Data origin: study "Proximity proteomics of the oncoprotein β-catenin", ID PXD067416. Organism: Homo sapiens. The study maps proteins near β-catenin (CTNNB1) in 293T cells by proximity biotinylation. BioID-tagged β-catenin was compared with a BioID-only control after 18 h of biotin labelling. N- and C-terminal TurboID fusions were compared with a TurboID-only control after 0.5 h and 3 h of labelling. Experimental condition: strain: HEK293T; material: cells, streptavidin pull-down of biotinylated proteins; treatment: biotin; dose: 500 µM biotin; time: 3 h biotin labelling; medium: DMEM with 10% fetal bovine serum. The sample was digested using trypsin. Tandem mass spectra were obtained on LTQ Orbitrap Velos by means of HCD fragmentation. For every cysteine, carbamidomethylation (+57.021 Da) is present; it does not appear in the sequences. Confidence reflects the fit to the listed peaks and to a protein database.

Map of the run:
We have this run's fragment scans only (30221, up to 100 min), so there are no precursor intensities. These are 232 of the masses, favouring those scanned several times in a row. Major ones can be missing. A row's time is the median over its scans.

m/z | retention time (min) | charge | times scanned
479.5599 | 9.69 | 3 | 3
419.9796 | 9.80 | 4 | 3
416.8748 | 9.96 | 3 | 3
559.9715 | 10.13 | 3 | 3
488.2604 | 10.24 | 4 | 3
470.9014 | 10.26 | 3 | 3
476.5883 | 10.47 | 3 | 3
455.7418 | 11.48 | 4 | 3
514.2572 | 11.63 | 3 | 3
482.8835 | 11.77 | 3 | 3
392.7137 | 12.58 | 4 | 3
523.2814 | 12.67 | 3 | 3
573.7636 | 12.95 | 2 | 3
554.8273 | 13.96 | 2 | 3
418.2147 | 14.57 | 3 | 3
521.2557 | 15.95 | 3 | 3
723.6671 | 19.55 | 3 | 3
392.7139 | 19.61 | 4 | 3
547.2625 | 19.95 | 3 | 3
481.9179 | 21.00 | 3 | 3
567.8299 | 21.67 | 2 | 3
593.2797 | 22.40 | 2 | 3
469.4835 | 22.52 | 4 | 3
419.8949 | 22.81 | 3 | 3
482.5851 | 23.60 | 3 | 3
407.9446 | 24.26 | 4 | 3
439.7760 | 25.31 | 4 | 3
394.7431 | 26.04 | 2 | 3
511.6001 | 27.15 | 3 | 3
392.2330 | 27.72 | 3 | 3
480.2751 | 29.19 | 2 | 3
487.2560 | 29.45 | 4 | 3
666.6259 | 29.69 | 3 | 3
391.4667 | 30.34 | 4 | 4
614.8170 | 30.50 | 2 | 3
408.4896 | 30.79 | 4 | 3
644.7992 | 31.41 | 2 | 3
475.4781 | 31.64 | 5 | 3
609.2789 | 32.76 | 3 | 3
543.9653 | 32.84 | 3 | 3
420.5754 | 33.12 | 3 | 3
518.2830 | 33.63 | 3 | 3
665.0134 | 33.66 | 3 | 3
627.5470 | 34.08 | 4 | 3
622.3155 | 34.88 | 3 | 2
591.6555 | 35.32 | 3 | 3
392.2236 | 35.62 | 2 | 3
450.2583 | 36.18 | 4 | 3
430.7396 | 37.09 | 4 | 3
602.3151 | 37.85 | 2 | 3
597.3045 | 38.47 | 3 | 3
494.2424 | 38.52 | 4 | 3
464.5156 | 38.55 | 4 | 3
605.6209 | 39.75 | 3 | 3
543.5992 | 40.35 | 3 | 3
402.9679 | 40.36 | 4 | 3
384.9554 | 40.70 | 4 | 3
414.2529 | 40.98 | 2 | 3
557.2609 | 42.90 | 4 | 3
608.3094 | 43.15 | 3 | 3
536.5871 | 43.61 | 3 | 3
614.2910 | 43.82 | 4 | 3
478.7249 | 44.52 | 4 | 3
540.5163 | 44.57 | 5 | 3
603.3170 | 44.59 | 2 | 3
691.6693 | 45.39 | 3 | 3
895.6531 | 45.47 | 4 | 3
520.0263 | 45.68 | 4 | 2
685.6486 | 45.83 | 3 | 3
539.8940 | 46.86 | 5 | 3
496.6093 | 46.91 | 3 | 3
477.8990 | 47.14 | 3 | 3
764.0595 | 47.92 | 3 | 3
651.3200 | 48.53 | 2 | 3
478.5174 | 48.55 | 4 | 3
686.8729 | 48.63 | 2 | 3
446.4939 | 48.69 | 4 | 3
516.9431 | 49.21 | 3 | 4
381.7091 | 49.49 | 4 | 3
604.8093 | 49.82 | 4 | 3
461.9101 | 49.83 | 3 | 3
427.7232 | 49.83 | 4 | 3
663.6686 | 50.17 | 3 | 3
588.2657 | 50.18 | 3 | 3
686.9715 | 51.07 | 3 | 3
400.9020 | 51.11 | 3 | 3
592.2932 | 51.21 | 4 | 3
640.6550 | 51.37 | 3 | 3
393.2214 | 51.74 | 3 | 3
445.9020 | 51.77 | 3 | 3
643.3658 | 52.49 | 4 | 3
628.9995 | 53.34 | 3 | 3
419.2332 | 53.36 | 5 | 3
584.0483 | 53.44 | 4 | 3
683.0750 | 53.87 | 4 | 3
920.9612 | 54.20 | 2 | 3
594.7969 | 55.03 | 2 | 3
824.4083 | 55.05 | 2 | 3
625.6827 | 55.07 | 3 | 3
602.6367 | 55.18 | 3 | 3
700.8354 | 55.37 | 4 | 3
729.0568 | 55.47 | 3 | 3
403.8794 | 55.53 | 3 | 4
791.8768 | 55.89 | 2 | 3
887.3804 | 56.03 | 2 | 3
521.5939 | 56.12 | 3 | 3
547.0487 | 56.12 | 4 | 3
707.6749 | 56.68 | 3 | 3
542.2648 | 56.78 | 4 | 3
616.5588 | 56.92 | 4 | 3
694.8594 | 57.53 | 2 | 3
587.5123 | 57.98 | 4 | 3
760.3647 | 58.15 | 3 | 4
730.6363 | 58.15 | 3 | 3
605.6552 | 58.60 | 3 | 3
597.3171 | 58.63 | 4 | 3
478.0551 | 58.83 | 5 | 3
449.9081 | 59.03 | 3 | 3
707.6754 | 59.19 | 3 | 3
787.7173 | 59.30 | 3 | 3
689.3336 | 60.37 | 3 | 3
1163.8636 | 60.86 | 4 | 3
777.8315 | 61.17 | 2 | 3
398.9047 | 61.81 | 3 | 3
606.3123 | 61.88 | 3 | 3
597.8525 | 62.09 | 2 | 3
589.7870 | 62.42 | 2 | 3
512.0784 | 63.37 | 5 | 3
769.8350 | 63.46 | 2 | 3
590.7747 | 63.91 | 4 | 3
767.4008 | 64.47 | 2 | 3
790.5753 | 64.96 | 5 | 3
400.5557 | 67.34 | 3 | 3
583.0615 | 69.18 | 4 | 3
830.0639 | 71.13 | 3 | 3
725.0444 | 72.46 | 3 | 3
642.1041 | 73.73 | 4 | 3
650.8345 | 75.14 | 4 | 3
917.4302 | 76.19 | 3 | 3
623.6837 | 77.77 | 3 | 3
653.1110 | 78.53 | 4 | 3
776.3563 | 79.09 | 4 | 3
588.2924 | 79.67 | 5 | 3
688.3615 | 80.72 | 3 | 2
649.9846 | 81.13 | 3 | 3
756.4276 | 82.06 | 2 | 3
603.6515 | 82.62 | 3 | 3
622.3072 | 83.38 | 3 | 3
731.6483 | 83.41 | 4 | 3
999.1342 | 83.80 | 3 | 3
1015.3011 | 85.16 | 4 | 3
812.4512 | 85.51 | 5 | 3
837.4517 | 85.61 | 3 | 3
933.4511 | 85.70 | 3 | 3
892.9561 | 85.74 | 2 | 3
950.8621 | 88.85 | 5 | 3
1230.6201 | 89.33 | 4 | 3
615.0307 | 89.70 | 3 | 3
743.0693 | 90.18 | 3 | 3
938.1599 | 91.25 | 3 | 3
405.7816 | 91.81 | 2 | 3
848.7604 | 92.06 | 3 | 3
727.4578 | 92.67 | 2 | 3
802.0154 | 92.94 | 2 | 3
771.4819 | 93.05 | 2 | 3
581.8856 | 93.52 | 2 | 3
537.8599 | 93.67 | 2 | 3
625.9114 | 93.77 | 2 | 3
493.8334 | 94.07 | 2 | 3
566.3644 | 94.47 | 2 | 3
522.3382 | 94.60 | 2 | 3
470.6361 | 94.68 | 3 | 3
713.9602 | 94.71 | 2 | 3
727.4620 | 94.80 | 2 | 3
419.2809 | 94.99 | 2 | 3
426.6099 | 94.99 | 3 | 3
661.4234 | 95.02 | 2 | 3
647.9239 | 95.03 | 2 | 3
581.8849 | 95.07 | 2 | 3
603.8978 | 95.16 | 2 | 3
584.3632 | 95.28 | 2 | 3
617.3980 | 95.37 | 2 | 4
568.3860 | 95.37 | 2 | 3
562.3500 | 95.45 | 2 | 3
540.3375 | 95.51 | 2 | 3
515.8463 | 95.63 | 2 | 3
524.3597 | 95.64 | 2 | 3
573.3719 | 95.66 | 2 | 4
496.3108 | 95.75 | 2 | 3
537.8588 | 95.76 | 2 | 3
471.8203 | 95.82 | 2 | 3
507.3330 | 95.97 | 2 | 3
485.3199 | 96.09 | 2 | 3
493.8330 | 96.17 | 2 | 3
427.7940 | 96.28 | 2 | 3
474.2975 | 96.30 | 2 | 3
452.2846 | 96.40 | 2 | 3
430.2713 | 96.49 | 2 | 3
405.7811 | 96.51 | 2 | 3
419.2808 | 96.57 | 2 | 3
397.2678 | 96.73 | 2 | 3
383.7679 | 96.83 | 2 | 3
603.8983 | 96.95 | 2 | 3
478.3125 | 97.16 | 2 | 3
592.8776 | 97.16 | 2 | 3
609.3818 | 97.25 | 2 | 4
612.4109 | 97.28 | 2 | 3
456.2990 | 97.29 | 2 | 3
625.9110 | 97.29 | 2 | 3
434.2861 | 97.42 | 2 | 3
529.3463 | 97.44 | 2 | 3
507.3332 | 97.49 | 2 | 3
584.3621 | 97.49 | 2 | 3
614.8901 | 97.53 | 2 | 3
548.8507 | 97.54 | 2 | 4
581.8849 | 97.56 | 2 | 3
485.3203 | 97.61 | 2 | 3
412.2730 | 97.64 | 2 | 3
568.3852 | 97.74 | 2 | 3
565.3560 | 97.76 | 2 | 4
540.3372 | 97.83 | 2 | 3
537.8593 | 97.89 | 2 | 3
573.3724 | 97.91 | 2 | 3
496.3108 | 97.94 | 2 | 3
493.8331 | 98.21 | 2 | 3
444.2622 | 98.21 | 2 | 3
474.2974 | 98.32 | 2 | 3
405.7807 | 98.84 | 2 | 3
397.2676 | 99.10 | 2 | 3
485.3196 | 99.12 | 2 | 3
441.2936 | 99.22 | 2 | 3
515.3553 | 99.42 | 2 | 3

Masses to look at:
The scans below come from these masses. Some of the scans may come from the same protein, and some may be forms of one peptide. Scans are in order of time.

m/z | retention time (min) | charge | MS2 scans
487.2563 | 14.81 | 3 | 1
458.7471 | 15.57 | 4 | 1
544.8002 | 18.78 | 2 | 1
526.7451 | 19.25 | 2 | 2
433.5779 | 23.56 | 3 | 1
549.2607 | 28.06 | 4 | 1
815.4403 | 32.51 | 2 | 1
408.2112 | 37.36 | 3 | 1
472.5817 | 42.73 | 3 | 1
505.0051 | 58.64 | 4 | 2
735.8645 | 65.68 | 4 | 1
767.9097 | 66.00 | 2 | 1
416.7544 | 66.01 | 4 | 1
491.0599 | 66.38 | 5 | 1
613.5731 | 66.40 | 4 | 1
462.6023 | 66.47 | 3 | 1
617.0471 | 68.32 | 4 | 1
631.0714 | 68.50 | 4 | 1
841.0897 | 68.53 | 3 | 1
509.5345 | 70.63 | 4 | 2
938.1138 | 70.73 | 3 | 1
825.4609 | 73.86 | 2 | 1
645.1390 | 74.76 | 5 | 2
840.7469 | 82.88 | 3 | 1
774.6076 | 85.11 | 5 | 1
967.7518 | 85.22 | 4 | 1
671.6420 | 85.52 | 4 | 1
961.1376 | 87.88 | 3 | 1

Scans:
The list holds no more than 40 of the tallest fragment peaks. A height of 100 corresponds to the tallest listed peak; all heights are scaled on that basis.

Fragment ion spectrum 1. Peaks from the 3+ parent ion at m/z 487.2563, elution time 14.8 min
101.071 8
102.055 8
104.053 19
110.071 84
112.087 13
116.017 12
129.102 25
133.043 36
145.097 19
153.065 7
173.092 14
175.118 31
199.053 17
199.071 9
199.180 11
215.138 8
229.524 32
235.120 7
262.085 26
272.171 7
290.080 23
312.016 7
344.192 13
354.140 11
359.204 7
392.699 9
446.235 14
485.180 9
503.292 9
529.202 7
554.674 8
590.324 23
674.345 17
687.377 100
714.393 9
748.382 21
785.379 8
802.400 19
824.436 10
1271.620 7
Sequence: unassigned

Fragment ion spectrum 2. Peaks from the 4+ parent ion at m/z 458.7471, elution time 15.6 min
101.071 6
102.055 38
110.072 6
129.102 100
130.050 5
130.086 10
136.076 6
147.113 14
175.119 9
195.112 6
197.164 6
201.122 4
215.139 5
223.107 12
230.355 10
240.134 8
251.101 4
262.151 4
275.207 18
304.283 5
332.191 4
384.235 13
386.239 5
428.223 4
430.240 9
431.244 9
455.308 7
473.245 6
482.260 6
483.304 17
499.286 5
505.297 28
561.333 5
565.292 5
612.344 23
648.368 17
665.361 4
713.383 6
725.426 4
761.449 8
Sequence: QLWLALDNPGYSVLSR
Conf.: probable
Other candidates: none
From: Delayed-rectifier potassium channel regulatory subunit KCNS2 (KCNS2, Q9ULS6)
Explained peaks: {"a1": 101.071, "Imm-Y": 136.076, "y1": 175.119, "y2": 262.151, "b3": 428.223, "y5": 561.333, "b5": 612.344, "b6": 725.426}

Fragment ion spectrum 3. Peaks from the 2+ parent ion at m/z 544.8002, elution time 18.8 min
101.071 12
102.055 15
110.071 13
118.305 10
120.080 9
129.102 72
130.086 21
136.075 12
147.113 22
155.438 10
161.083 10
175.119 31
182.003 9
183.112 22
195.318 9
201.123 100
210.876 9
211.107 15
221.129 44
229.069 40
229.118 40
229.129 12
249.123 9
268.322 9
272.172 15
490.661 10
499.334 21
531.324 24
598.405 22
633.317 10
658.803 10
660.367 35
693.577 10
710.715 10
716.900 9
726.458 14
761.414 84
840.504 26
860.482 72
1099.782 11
Sequence: EVVTEIRDK
Conf.: confident
Other candidates: none
From: RNA-binding protein NOB1 (NOB1, Q9ULX3)
Explained peaks: {"a1": 102.055, "y1-H2O": 129.102, "y1-NH3": 130.086, "y1": 147.113, "a2": 201.123, "b2-H2O": 211.107, "b2": 229.118, "y4": 531.324, "y5": 660.367, "y6": 761.414, "y7": 860.482}

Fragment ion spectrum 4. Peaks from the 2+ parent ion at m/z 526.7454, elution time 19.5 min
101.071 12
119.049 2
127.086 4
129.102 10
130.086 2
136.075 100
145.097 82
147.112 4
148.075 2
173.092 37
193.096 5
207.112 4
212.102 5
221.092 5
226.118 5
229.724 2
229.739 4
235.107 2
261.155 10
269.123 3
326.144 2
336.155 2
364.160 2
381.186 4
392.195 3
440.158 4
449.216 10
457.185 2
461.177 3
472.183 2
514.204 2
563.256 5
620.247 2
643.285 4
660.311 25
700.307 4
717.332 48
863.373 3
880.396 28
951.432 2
Sequence: TAYGPNGMNK
Conf.: confident
Other candidates: none
From: T-complex protein 1 subunit theta (CCT8, P50990)
Explained peaks: {"y1-H2O": 129.102, "y1-NH3": 130.086, "Imm-Y": 136.075, "a2": 145.097, "y1": 147.112, "b2": 173.092, "int(YG-CO)": 193.096, "int(AY-CO)": 207.112, "int(PN)": 212.102, "int(YG)": 221.092, "int(AY)": 235.107, "y2": 261.155, "int(GPN)": 269.123, "int(GPNG)": 326.144, "b3": 336.155, "y3": 392.195, "y4": 449.216, "int(PNGMN)": 514.204, "y5": 563.256, "b7-H2O": 643.285, "y6": 660.311, "y7-NH3": 700.307, "y7": 717.332, "y8-NH3": 863.373, "y8": 880.396, "y9": 951.432}

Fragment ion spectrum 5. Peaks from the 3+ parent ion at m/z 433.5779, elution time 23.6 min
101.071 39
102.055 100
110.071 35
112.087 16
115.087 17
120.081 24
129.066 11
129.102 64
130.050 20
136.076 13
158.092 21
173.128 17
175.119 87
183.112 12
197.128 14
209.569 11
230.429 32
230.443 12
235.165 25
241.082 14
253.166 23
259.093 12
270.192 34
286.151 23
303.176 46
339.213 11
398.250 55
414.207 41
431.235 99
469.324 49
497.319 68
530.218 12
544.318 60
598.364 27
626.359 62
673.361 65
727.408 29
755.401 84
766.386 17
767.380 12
Sequence: LRQVEELQQR
Conf.: confident
Other candidates: none
From: Partner of Y14 and mago (PYM1, Q9BRP8)
Explained peaks: {"Imm-Q": 101.071, "Imm-E": 102.055, "Imm-R-NH3": 112.087, "y1-NH3": 158.092, "y1": 175.119, "int(EE-H2O)": 241.082, "b2-NH3": 253.166, "int(EE)": 259.093, "b2": 270.192, "y2-NH3": 286.151, "y2": 303.176, "b3": 398.250, "y3-NH3": 414.207, "y3": 431.235, "a4": 469.324, "b4": 497.319, "y4": 544.318, "a5": 598.364, "b5": 626.359, "y5": 673.361, "a6": 727.408, "b6": 755.401}

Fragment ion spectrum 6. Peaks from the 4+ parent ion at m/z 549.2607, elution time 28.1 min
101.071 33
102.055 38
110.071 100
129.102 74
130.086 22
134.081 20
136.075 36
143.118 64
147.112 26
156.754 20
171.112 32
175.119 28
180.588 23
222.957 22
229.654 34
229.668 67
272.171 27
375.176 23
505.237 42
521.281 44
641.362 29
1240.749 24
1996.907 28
Sequence: unidentified

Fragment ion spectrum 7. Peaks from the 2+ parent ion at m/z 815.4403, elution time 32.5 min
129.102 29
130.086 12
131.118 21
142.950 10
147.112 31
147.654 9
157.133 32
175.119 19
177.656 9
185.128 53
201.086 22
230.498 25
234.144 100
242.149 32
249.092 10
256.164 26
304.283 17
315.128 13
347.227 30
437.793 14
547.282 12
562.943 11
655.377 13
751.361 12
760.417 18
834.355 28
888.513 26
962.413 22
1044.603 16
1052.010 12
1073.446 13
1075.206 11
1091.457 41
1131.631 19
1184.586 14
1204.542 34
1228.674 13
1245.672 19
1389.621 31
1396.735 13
Sequence: ALAENSGVKANEVISK
Conf.: confident
Other candidates: none
From: T-complex protein 1 subunit theta (CCT8, P50990)
Explained peaks: {"y1-H2O": 129.102, "y1-NH3": 130.086, "y1": 147.112, "a2": 157.133, "b2": 185.128, "int(AE)": 201.086, "y2": 234.144, "b3": 256.164, "int(AEN)": 315.128, "y3": 347.227, "y7": 760.417, "y8": 888.513, "y10": 1044.603, "y11": 1131.631, "b12": 1184.586, "y12": 1245.672, "b14": 1396.735}
Probable second peptide in the scan: LQGQLEQGDDTAAER/2 at m/z 815.88, with y1 175.119, b2 242.149, y5 547.282, y8 834.355, y9 962.413, y10 1091.457, y11 1204.542, y13 1389.621

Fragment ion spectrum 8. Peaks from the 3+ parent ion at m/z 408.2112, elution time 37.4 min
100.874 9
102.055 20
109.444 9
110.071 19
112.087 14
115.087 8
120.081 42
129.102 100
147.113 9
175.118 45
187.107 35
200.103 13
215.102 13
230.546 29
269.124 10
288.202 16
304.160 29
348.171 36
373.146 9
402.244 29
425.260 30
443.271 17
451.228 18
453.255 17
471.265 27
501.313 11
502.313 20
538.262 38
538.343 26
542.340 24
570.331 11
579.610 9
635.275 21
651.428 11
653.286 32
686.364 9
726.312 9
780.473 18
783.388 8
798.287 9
Sequence: GRLGSVDSFER
Conf.: confident
Other candidates: none
From: TBC1 domain family member 4 (TBC1D4, O60343)
Explained peaks: {"Imm-E": 102.055, "Imm-R-NH3": 112.087, "Imm-F": 120.081, "y1": 175.118, "y2": 304.160, "a5": 443.271, "y3": 451.228, "b5-H2O": 453.255, "b5": 471.265, "y4": 538.262, "a6": 542.340, "b6": 570.331, "y5-H2O": 635.275, "y5": 653.286}

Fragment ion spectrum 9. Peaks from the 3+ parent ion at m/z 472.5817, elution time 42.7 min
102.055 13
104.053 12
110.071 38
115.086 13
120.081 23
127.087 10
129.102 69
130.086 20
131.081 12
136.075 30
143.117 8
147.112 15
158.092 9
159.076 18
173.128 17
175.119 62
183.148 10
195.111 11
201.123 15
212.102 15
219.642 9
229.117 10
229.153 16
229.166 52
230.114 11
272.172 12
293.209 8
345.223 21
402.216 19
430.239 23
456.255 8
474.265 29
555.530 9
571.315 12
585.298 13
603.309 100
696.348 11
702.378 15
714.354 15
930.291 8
Sequence: CKIPNTVEEAVR
Conf.: confident
Other candidates: none
From: Cleavage stimulation factor subunit 3 (CSTF3, Q12996)
Explained peaks: {"Imm-E": 102.055, "y1-NH3": 158.092, "y1": 175.119, "y3": 345.223, "b3": 402.216, "y4-H2O": 456.255, "y4": 474.265, "y5-H2O": 585.298, "y5": 603.309, "b6-H2O": 696.348, "y6": 702.378, "b6": 714.354}

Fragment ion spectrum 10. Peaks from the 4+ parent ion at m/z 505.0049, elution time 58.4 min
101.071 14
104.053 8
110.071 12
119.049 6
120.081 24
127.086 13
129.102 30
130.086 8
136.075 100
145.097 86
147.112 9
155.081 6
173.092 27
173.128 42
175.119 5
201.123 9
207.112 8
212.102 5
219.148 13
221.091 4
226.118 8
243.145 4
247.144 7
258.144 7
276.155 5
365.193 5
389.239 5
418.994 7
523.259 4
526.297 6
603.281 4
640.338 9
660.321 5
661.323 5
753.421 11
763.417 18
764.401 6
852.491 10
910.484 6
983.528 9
Sequence: TAYGPNGMNKMVINHLEK
Conf.: confident
Other candidates: none
From: T-complex protein 1 subunit theta (CCT8, P50990)
Explained peaks: {"Imm-M": 104.053, "Imm-H": 110.071, "y1-H2O": 129.102, "y1-NH3": 130.086, "Imm-Y": 136.075, "a2": 145.097, "y1": 147.112, "b2-H2O": 155.081, "b2": 173.092, "int(PN)": 212.102, "int(YG)": 221.091, "int(NK)": 243.145, "y2-H2O": 258.144, "y2": 276.155, "int(INH)": 365.193, "y3": 389.239, "y4": 526.297, "y5": 640.338, "y6": 753.421, "y7": 852.491, "y8": 983.528}

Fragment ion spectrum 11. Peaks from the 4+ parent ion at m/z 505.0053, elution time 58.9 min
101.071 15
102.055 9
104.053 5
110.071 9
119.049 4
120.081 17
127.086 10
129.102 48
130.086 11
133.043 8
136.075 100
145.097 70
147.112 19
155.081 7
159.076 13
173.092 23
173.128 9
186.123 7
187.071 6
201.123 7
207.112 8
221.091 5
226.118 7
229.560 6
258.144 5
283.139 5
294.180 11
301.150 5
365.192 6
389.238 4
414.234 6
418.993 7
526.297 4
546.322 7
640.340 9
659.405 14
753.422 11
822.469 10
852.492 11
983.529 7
Same precursor as scan 10. Shared peaks include scan 10's b2, y1, y3, y4, y5, y6, y7 and y8.
Sequence: TAYGPNGMNKMVINHLEK
Conf.: probable
Other candidates: none
From: T-complex protein 1 subunit theta (CCT8, P50990)
Explained peaks: {"Imm-E": 102.055, "Imm-M": 104.053, "Imm-H": 110.071, "y1-H2O": 129.102, "y1-NH3": 130.086, "Imm-Y": 136.075, "a2": 145.097, "y1": 147.112, "b2-H2O": 155.081, "b2": 173.092, "int(YG)": 221.091, "y2-H2O": 258.144, "int(INH)": 365.192, "y3": 389.238, "y4": 526.297, "y5": 640.340, "y6": 753.422, "y7": 852.492, "y8": 983.529}

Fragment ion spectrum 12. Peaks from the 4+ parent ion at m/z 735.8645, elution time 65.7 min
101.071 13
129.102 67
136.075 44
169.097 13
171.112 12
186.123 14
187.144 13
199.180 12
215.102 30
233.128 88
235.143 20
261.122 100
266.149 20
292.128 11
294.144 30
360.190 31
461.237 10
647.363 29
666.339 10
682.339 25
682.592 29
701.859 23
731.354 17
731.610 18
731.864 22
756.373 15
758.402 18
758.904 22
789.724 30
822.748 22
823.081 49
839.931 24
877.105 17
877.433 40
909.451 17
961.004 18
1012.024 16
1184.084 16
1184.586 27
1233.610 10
Sequence: [+42.0106]-ATPYVTDETGGKYIASTQRPDGTWRK
Conf.: probable
Other candidates: none
From: a variant or close relative of Partner of Y14 and mago (PYM1, Q9BRP8)
Explained peaks: {"Imm-Q": 101.071, "y1-H2O": 129.102, "Imm-Y": 136.075, "b2": 215.102, "b3-H2O": 294.144, "int(PYV)": 360.190, "int(TPYV)": 461.237, "y5": 647.363, "y11²⁺": 666.339, "y24⁴⁺": 682.339, "y24⁴⁺ 13C": 682.592, "y12²⁺": 701.859, "parent-H2O⁴⁺": 731.354, "parent-NH3⁴⁺": 731.610, "parent-NH3⁴⁺ 13C": 731.864, "y13²⁺": 758.402, "y13²⁺ 13C": 758.904, "y21³⁺": 789.724, "y22³⁺": 822.748, "y22³⁺ 13C": 823.081, "y14²⁺": 839.931, "y23³⁺": 877.105, "y23³⁺ 13C": 877.433, "y24³⁺": 909.451, "y17²⁺": 961.004, "y21²⁺": 1184.084, "y21²⁺ 13C": 1184.586, "y22²⁺": 1233.610}

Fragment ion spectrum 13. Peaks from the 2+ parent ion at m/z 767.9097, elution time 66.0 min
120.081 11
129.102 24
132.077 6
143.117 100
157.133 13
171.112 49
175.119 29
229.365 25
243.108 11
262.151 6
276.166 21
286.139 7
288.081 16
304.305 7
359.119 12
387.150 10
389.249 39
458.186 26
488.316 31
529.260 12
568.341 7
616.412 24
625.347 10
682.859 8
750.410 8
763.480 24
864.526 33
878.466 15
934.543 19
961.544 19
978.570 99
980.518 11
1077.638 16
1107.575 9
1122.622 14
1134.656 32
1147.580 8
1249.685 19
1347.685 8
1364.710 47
Sequence: AVDDGVNTFKVLTR
Conf.: probable
Other candidates: none
From: T-complex protein 1 subunit theta (CCT8, P50990)
Explained peaks: {"Imm-F": 120.081, "a2": 143.117, "b2": 171.112, "y1": 175.119, "y2": 276.166, "b3": 286.139, "int(DDG)": 288.081, "int(VDDG)": 387.150, "y3": 389.249, "b5": 458.186, "y4": 488.316, "y5": 616.412, "y11²⁺": 625.347, "y12²⁺": 682.859, "y6": 763.480, "y7": 864.526, "y8-NH3": 961.544, "y8": 978.570, "y9": 1077.638, "y10": 1134.656, "y11": 1249.685, "y12-NH3": 1347.685, "y12": 1364.710}

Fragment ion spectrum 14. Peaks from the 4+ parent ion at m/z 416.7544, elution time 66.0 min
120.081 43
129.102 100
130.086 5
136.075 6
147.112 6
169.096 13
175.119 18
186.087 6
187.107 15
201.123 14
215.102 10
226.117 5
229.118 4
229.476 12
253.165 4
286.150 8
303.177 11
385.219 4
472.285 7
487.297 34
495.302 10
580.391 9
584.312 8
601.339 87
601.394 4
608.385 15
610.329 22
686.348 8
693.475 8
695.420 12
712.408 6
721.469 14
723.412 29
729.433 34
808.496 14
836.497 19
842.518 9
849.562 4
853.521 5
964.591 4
Sequence: VDIRPQLLKNALQR
Conf.: confident
Other candidates: none
From: Heterochromatin protein 1-binding protein 3 (HP1BP3, Q5SSJ5)
Explained peaks: {"y1": 175.119, "a2": 187.107, "b2": 215.102, "y2-NH3": 286.150, "y2": 303.177, "int(DIR)": 385.219, "y4": 487.297, "int(IRPQ)": 495.302, "y5-NH3": 584.312, "y5": 601.339, "y6-NH3": 712.408, "y6": 729.433, "y7": 842.518}

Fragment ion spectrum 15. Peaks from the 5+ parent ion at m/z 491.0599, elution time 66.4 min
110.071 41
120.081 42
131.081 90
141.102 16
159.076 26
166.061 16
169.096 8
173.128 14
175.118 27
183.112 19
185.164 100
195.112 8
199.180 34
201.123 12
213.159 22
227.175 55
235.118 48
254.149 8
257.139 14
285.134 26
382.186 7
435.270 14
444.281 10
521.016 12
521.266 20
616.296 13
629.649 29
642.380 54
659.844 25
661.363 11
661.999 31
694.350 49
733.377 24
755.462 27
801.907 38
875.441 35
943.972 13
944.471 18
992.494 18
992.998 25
Sequence: VLSAPPHFHFGQTNRTPEFLR
Conf.: confident
Other candidates: none
From: Elongation factor 1-gamma (EEF1G, P26641)
Explained peaks: {"Imm-H": 110.071, "Imm-F": 120.081, "int(SA-CO)": 131.081, "int(AP-CO)": 141.102, "int(SA)": 159.076, "int(AP)": 169.096, "int(LS-CO)": 173.128, "y1": 175.118, "int(LS-H2O)": 183.112, "a2": 185.164, "int(PP)": 195.112, "int(LS)": 201.123, "b2": 213.159, "int(PH)": 235.118, "int(HF-CO)": 257.139, "int(HF)": 285.134, "int(PHF)": 382.186, "y3": 435.270, "int(PPHFH)": 616.296, "y15³⁺": 629.649, "y5": 661.363, "y16³⁺": 661.999, "y17³⁺": 694.350, "y12²⁺": 733.377, "y13²⁺": 801.907, "y14²⁺": 875.441, "y15²⁺": 943.972, "b17²⁺": 944.471, "y16²⁺": 992.494, "y16²⁺ 13C": 992.998}

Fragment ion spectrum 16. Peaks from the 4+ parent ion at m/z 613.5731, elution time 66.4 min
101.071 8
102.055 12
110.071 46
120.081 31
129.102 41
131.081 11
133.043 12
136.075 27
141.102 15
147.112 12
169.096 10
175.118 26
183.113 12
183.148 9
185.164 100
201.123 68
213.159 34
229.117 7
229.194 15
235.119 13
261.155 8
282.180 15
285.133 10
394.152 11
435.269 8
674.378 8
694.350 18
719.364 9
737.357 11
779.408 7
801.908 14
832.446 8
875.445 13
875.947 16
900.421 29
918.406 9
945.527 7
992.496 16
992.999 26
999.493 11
The same neutral mass as scan 15, at another charge and at about the same time. The peaks in common include scan 15's b2, y1, y3, y13²⁺, y14²⁺, y16²⁺ and y17³⁺.
Sequence: VLSAPPHFHFGQTNRTPEFLR
Conf.: probable
Other candidates: none
From: Elongation factor 1-gamma (EEF1G, P26641)
Explained peaks: {"Imm-Q": 101.071, "Imm-E": 102.055, "Imm-H": 110.071, "Imm-F": 120.081, "int(AP-CO)": 141.102, "int(AP)": 169.096, "y1": 175.118, "int(LS-H2O)": 183.113, "a2": 185.164, "int(LS)": 201.123, "b2": 213.159, "int(PH)": 235.119, "b3-H2O": 282.180, "int(HF)": 285.133, "y3": 435.269, "y17³⁺": 694.350, "y13²⁺": 801.908, "y14²⁺": 875.445, "y14²⁺ 13C": 875.947, "y16²⁺": 992.496, "y16²⁺ 13C": 992.999}

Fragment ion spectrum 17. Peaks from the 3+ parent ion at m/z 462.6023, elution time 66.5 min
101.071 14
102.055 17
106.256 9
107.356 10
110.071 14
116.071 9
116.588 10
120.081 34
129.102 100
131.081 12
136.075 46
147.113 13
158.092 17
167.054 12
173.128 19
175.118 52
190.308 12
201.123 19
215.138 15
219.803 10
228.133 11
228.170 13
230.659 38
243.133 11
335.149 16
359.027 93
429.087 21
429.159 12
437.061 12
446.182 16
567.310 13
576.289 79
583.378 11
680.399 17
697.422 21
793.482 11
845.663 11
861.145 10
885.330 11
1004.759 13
Sequence: VKELINLIQCR
Conf.: confident
Other candidates: none
From: Protein TASOR (TASOR, Q9UK61)
Explained peaks: {"Imm-Q": 101.071, "Imm-E": 102.055, "y1-NH3": 158.092, "y1": 175.118, "b2": 228.170, "y2": 335.149, "y3-NH3": 446.182, "y4": 576.289, "b5": 583.378, "b6-NH3": 680.399, "b6": 697.422, "b7-NH3": 793.482}

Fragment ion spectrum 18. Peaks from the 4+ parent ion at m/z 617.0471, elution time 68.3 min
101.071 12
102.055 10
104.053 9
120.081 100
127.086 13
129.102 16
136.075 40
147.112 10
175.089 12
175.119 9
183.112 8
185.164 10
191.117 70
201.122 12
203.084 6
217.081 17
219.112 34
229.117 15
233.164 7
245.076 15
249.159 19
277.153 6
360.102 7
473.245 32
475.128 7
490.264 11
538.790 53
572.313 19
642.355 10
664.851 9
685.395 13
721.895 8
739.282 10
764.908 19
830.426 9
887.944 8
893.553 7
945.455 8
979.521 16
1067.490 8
Sequence: AFLDEDDMSLEEIKNRQNAAR
Conf.: probable
Other candidates: none
From: Ankyrin repeat and LEM domain-containing protein 2 (ANKLE2, Q86XL3)
Explained peaks: {"Imm-Q": 101.071, "Imm-E": 102.055, "Imm-M": 104.053, "Imm-F": 120.081, "y1": 175.119, "int(SL-H2O)": 183.112, "a2": 191.117, "int(SL)": 201.122, "int(DE-CO)": 217.081, "b2": 219.112, "int(LD)": 229.117, "int(DE)": 245.076, "y7³⁺": 277.153, "int(DED)": 360.102, "int(DEDD)": 475.128, "y11²⁺": 664.851, "y13²⁺": 764.908, "y14²⁺": 830.426, "y15²⁺": 887.944, "y16²⁺": 945.455, "y18²⁺": 1067.490}

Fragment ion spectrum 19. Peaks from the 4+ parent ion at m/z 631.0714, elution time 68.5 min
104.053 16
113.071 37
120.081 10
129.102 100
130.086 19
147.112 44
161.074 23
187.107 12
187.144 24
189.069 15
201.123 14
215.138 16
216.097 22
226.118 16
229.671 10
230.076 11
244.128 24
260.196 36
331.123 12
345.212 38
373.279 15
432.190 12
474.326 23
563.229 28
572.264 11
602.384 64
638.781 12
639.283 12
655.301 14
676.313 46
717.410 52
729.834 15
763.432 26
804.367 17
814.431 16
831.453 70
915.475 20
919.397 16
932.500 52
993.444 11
Sequence: GMDKMIQDGKGDVTITNDGATILK
Conf.: confident
Other candidates: none
From: T-complex protein 1 subunit delta (CCT4, P50991)
Explained peaks: {"Imm-M": 104.053, "y1-H2O": 129.102, "y1-NH3": 130.086, "y1": 147.112, "a2": 161.074, "y3²⁺": 187.144, "b2": 189.069, "int(VT)": 201.123, "int(TI)": 215.138, "int(TN)": 216.097, "int(ND)": 230.076, "int(DK)": 244.128, "y2": 260.196, "int(TND)": 331.123, "y3": 373.279, "b4": 432.190, "y4": 474.326, "b5": 563.229, "b11-H2O²⁺": 572.264, "y6": 602.384, "b12²⁺": 638.781, "b12²⁺ 13C": 639.283, "b6": 676.313, "y7": 717.410, "b14-H2O²⁺": 729.834, "b7": 804.367, "y8-NH3": 814.431, "y8": 831.453, "y9-NH3": 915.475, "b8": 919.397, "y9": 932.500}

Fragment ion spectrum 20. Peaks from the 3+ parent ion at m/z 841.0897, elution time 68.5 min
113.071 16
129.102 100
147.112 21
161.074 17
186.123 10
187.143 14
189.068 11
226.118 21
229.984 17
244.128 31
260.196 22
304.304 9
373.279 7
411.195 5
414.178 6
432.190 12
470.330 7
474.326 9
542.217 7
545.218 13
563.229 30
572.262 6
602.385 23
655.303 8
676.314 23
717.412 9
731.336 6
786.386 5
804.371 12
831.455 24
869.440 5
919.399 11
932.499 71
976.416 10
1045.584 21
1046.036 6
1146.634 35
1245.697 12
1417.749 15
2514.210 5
The same neutral mass as scan 19, at another charge and at about the same time. Shared peaks include that scan's y2, y3, y3²⁺, y4, y6, y7, y8 and y9.
Sequence: GMDKMIQDGKGDVTITNDGATILK
Conf.: confident
Other candidates: none
From: T-complex protein 1 subunit delta (CCT4, P50991)
Explained peaks: {"y1-H2O": 129.102, "y1": 147.112, "a2": 161.074, "int(GK)": 186.123, "y3²⁺": 187.143, "b2": 189.068, "int(DK)": 244.128, "y2": 260.196, "y3": 373.279, "b4-H2O": 414.178, "b4": 432.190, "y4": 474.326, "b5-H2O": 545.218, "b5": 563.229, "b11-H2O²⁺": 572.262, "y6": 602.385, "b6": 676.314, "y7": 717.412, "b7": 804.371, "y8": 831.455, "b8": 919.399, "y9": 932.499, "b9": 976.416, "y10": 1045.584, "y11": 1146.634, "y12": 1245.697, "y14": 1417.749}

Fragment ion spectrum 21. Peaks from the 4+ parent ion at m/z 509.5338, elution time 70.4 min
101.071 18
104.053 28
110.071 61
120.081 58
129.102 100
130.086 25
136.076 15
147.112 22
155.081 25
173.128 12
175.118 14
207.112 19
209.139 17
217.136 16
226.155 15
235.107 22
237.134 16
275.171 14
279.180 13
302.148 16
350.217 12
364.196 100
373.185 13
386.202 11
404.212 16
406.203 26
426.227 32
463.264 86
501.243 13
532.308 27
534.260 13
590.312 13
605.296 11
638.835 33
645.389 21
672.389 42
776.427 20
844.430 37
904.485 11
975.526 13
Sequence: [+42.0106]-ALHVPKAPGFAQMLKEGAK
Conf.: confident
Other candidates: none
From: T-complex protein 1 subunit theta (CCT8, P50990)
Explained peaks: {"Imm-Q": 101.071, "Imm-M": 104.053, "Imm-H": 110.071, "Imm-F": 120.081, "y1-H2O": 129.102, "y1-NH3": 130.086, "y1": 147.112, "int(PG)": 155.081, "int(HV-CO)": 209.139, "int(PK)": 226.155, "int(HV)": 237.134, "y3": 275.171, "int(PGF)": 302.148, "int(LHV)": 350.217, "b3": 364.196, "int(APGF)": 373.185, "y4-H2O": 386.202, "y4": 404.212, "y12³⁺": 426.227, "b4": 463.264, "int(PGFAQ)": 501.243, "y5": 532.308, "y11²⁺": 590.312, "y12²⁺": 638.835, "y6": 645.389, "y7": 776.427, "y8": 904.485, "y9": 975.526}

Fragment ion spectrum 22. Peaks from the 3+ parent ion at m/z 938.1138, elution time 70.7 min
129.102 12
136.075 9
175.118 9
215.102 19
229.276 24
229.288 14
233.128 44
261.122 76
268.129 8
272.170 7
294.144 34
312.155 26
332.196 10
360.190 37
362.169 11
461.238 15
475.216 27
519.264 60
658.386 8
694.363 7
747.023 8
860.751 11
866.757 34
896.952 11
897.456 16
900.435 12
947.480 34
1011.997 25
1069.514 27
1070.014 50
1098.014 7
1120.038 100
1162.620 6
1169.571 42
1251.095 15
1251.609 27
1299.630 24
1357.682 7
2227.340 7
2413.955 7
Relative to scan 12, this peptide measures about 128.11 Da lighter. Shared peaks include scan 12's b2. Shifted by that mass, divided by the ion's charge: that scan's y5 to 519.264 (y4 here), y17²⁺ to 896.952 (y16²⁺ here), y21²⁺ to 1120.038 (y20²⁺ here), y22²⁺ to 1169.571 (y21²⁺ here), y24³⁺ to 866.757 (y23³⁺ here).
Sequence: [+42.0106]-ATPYVTDETGGKYIASTQRPDGTWR
Conf.: probable
Other candidates: none
From: a variant or close relative of Partner of Y14 and mago (PYM1, Q9BRP8)
Explained peaks: {"Imm-Y": 136.075, "y1": 175.118, "b2": 215.102, "int(PY-CO)": 233.128, "int(PY)": 261.122, "b3-H2O": 294.144, "b3": 312.155, "int(PYV)": 360.190, "int(TPY)": 362.169, "int(TPYV)": 461.238, "b4": 475.216, "y4": 519.264, "y23³⁺": 866.757, "y16²⁺": 896.952, "y16²⁺ 13C": 897.456, "y24³⁺": 900.435, "y17²⁺": 947.480, "y18²⁺": 1011.997, "y19²⁺": 1069.514, "y19²⁺ 13C": 1070.014, "y20²⁺": 1120.038, "y21²⁺": 1169.571, "y22²⁺": 1251.095, "y23²⁺": 1299.630}

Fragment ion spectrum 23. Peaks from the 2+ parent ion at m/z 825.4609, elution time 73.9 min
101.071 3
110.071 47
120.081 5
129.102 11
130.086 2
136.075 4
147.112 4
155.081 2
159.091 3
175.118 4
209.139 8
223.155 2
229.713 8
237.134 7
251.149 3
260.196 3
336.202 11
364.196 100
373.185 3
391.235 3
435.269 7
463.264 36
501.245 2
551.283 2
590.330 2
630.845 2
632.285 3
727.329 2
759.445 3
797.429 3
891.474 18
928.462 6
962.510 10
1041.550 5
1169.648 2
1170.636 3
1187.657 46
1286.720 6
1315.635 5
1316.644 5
Against scan 21, this peptide measures about 385.20 Da lighter. Shared peaks include scan 21's b3, b4 and y1. Moved by the same mass: scan 21's y6 to 260.196 (y2 here), y7 to 391.235 (y3 here), y9 to 590.330 (y5 here).
Sequence: [+42.0106]-ALHVPKAPGFAQMLK
Conf.: confident
Other candidates: none
From: T-complex protein 1 subunit theta (CCT8, P50990)
Explained peaks: {"Imm-Q": 101.071, "Imm-H": 110.071, "Imm-F": 120.081, "y1-H2O": 129.102, "y1-NH3": 130.086, "y1": 147.112, "int(PG)": 155.081, "int(HV-CO)": 209.139, "int(LH-CO)": 223.155, "int(HV)": 237.134, "int(LH)": 251.149, "y2": 260.196, "a3": 336.202, "b3": 364.196, "int(APGF)": 373.185, "y3": 391.235, "a4": 435.269, "b4": 463.264, "int(PGFAQ)": 501.245, "y5": 590.330, "int(PGFAQM)": 632.285, "b7": 759.445, "y8": 891.474, "y9": 962.510, "y11-NH3": 1170.636, "y11": 1187.657, "y12": 1286.720}

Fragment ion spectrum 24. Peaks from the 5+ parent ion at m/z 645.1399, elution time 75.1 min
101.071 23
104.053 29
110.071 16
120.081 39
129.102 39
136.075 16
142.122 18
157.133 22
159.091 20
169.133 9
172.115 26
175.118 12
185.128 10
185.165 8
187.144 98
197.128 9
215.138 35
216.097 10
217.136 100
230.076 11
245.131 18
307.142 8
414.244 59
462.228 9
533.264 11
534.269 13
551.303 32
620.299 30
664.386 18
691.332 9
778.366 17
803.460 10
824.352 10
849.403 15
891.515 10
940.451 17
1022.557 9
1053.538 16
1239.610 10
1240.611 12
Sequence: MIQDGKGDVTITNDGATILKQMQVLHPAAR
Conf.: probable
Other candidates: none
From: T-complex protein 1 subunit delta (CCT4, P50991)
Explained peaks: {"Imm-Q": 101.071, "Imm-M": 104.053, "Imm-H": 110.071, "y1": 175.118, "a2": 217.136, "b2": 245.131, "y4": 414.244, "y5": 551.303, "y6": 664.386, "y14²⁺": 803.460, "y8": 891.515, "y9": 1022.557}

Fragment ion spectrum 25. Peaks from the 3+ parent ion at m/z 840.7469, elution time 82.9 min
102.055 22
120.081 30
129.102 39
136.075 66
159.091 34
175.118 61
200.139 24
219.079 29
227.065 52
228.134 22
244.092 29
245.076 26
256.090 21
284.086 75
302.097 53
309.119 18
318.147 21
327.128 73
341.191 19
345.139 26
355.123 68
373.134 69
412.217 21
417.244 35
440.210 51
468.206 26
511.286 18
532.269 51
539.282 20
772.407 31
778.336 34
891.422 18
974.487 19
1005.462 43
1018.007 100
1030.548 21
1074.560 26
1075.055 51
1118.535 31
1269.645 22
Sequence: EDGAISTIVLRGSTDNLMDDIER
Conf.: confident
Other candidates: none
From: T-complex protein 1 subunit theta (CCT8, P50990)
Explained peaks: {"a1": 102.055, "y1": 175.118, "int(NL-CO)": 200.139, "b2-H2O": 227.065, "int(NL)": 228.134, "int(DGA)": 244.092, "b2": 245.076, "b3-H2O": 284.086, "b3": 302.097, "a4": 345.139, "b4-H2O": 355.123, "b4": 373.134, "y3": 417.244, "b5-H2O": 468.206, "y4": 532.269, "y6": 778.336, "y7": 891.422, "y17²⁺": 974.487, "y8": 1005.462, "y18²⁺": 1018.007}

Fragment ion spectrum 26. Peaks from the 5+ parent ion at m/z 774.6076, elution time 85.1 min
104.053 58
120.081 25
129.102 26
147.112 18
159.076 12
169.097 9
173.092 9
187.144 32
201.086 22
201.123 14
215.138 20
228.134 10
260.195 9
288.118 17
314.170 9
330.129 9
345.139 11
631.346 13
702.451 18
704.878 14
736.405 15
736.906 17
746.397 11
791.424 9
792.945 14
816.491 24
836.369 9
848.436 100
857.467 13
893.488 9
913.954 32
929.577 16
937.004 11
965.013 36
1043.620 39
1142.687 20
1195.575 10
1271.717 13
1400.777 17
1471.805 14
Sequence: TIGTKPVAHIDQFTADMLGSAELAEEVNLNGSGKLLK as its M+1 isotope
Conf.: confident
Other candidates: none
From: T-complex protein 1 subunit delta (CCT4, P50991)
Explained peaks: {"Imm-M": 104.053, "Imm-F": 120.081, "y1-H2O": 129.102, "y1": 147.112, "int(GT)": 159.076, "int(TA)": 173.092, "y3²⁺": 187.144, "int(AE)": 201.086, "b2": 215.138, "int(NL)": 228.134, "y2": 260.195, "int(TAD)": 288.118, "int(AEL)": 314.170, "int(AEE)": 330.129, "int(GSAE)": 345.139, "b12²⁺": 631.346, "y7": 702.451, "b13²⁺": 704.878, "y14²⁺": 736.405, "y14²⁺ 13C": 736.906, "b14-H2O²⁺": 746.397, "y15²⁺": 792.945, "y8": 816.491, "b16²⁺": 848.436, "y16²⁺": 857.467, "b17²⁺": 913.954, "y9": 929.577, "y19²⁺": 965.013, "y10": 1043.620, "y11": 1142.687, "y12": 1271.717, "y13": 1400.777, "y14": 1471.805}

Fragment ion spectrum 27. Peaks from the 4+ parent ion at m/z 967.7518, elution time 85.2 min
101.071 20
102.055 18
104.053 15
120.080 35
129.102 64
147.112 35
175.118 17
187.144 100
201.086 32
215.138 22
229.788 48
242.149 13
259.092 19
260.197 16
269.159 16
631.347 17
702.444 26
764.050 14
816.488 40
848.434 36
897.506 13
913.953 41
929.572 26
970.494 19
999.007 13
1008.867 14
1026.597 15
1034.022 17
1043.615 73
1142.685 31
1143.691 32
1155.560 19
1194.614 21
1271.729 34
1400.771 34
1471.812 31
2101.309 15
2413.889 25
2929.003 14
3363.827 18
Sequence: TIGTKPVAHIDQFTADMLGSAELAEEVNLNGSGKLLK
Conf.: probable
Other candidates: none
From: T-complex protein 1 subunit delta (CCT4, P50991)
Explained peaks: {"Imm-Q": 101.071, "Imm-E": 102.055, "Imm-M": 104.053, "Imm-F": 120.080, "y1-H2O": 129.102, "y1": 147.112, "y3²⁺": 187.144, "int(AE)": 201.086, "b2": 215.138, "b5-H2O²⁺": 242.149, "int(EE)": 259.092, "y2": 260.197, "b12²⁺": 631.347, "y7": 702.444, "y8": 816.488, "b16²⁺": 848.434, "b17²⁺": 913.953, "y9": 929.572, "b18²⁺": 970.494, "b19²⁺": 999.007, "y10-NH3": 1026.597, "y10": 1043.615, "y11": 1142.685, "y11 13C": 1143.691, "y12": 1271.729, "y13": 1400.771, "y14": 1471.812}

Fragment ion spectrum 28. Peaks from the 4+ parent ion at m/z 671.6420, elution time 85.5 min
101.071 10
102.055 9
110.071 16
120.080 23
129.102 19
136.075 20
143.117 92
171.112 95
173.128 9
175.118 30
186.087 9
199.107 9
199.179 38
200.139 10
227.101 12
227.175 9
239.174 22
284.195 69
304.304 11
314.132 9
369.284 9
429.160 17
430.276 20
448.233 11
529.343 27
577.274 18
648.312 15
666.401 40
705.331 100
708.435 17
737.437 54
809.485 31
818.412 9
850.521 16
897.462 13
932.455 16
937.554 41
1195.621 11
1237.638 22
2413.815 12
Sequence: AVLIPIREVLTPESDISIAHVLAAR
Conf.: probable
Other candidates: none
From: Protein FAM98C (FAM98C, Q17RN3)
Explained peaks: {"Imm-E": 102.055, "Imm-H": 110.071, "a2": 143.117, "b2": 171.112, "y1": 175.118, "int(TP)": 199.107, "int(LI-CO)": 199.179, "int(PE)": 227.101, "int(LI)": 227.175, "b3": 284.195, "int(PES)": 314.132, "int(PESD)": 429.160, "y4": 430.276, "y5": 529.343, "y6": 666.401, "int(PIREVL)": 708.435, "y7": 737.437, "y8": 850.521, "y9": 937.554}

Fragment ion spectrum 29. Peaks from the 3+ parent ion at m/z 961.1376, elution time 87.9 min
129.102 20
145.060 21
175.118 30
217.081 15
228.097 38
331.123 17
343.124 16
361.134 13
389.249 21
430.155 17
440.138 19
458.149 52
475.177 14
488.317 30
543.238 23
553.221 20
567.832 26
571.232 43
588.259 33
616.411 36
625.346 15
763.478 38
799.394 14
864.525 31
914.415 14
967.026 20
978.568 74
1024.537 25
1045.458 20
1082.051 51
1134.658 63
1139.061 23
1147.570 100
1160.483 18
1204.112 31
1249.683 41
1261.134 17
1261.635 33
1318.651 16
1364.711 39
Relative to scan 13, this peptide measures about 1346.59 Da heavier. Recurring here: that scan's y5, y6, y7, y8, y10, y11, y11²⁺ and y12.
Sequence: GSTDNLMDDIERAVDDGVNTFKVLTR
Conf.: confident
Other candidates: none
From: T-complex protein 1 subunit theta (CCT8, P50990)
Explained peaks: {"b2": 145.060, "y1": 175.118, "int(TD)": 217.081, "b3-H2O": 228.097, "int(TDN)": 331.123, "b4-H2O": 343.124, "b4": 361.134, "y3": 389.249, "b5-NH3": 458.149, "b5": 475.177, "y4": 488.317, "y10²⁺": 567.832, "b6-NH3": 571.232, "b6": 588.259, "y5": 616.411, "y11²⁺": 625.346, "y6": 763.478, "y7": 864.525, "y17²⁺": 967.026, "y8": 978.568, "y18²⁺": 1024.537, "y19²⁺": 1082.051, "y10": 1134.658, "y20-NH3²⁺": 1139.061, "y20²⁺": 1147.570, "y21²⁺": 1204.112, "y11": 1249.683, "y22²⁺": 1261.134, "y22²⁺ 13C": 1261.635, "y23²⁺": 1318.651, "y12": 1364.711}

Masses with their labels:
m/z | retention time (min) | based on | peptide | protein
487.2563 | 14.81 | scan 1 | unknown | -
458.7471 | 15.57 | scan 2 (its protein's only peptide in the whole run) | QLWLALDNPGYSVLSR | KCNS2 (rests on one peptide)
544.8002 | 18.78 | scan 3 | EVVTEIRDK | NOB1
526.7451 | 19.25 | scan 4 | TAYGPNGMNK | CCT8
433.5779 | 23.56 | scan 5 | LRQVEELQQR | PYM1
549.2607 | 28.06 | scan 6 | unknown | -
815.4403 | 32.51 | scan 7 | ALAENSGVKANEVISK | CCT8
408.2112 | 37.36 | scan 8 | GRLGSVDSFER | TBC1D4
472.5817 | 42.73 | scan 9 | CKIPNTVEEAVR | CSTF3
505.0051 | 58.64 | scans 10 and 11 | TAYGPNGMNKMVINHLEK | CCT8
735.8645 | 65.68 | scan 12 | [+42.0106]-ATPYVTDETGGKYIASTQRPDGTWRK | a variant or close relative of PYM1
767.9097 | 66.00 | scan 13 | AVDDGVNTFKVLTR | CCT8
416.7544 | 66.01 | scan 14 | VDIRPQLLKNALQR | HP1BP3
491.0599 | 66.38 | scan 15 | VLSAPPHFHFGQTNRTPEFLR | EEF1G
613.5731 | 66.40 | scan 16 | VLSAPPHFHFGQTNRTPEFLR | EEF1G
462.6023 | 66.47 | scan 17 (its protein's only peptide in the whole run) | VKELINLIQCR | TASOR (rests on one peptide)
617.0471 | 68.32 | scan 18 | AFLDEDDMSLEEIKNRQNAAR | ANKLE2
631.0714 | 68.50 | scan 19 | GMDKMIQDGKGDVTITNDGATILK | CCT4
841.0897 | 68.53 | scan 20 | GMDKMIQDGKGDVTITNDGATILK | CCT4
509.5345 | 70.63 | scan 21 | [+42.0106]-ALHVPKAPGFAQMLKEGAK | CCT8
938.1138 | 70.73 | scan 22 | [+42.0106]-ATPYVTDETGGKYIASTQRPDGTWR | a variant or close relative of PYM1
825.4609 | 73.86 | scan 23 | [+42.0106]-ALHVPKAPGFAQMLK | CCT8
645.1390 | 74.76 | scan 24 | MIQDGKGDVTITNDGATILKQMQVLHPAAR | CCT4
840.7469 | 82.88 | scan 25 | EDGAISTIVLRGSTDNLMDDIER | CCT8
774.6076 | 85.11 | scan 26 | TIGTKPVAHIDQFTADMLGSAELAEEVNLNGSGKLLK as its M+1 isotope | CCT4
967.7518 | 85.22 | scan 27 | TIGTKPVAHIDQFTADMLGSAELAEEVNLNGSGKLLK | CCT4
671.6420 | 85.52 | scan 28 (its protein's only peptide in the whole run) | AVLIPIREVLTPESDISIAHVLAAR | FAM98C (rests on one peptide)
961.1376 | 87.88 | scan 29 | GSTDNLMDDIERAVDDGVNTFKVLTR | CCT8

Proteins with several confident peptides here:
- Scans 4, 7, 10, 11, 13, 21, 23, 25 and 29: 8 peptides of T-complex protein 1 subunit theta (CCT8, P50990). These scans cover residues 2-20, 45-62, 368-404 and 451-466 of its 548 residues.
- Scans 5, 12 and 22: 3 peptides of Partner of Y14 and mago (PYM1, Q9BRP8) or of its close relatives.
- Scans 19, 20, 24, 26 and 27: 3 peptides of T-complex protein 1 subunit delta (CCT4, P50991). These scans cover residues 56-89 and 339-375 of its 539 residues.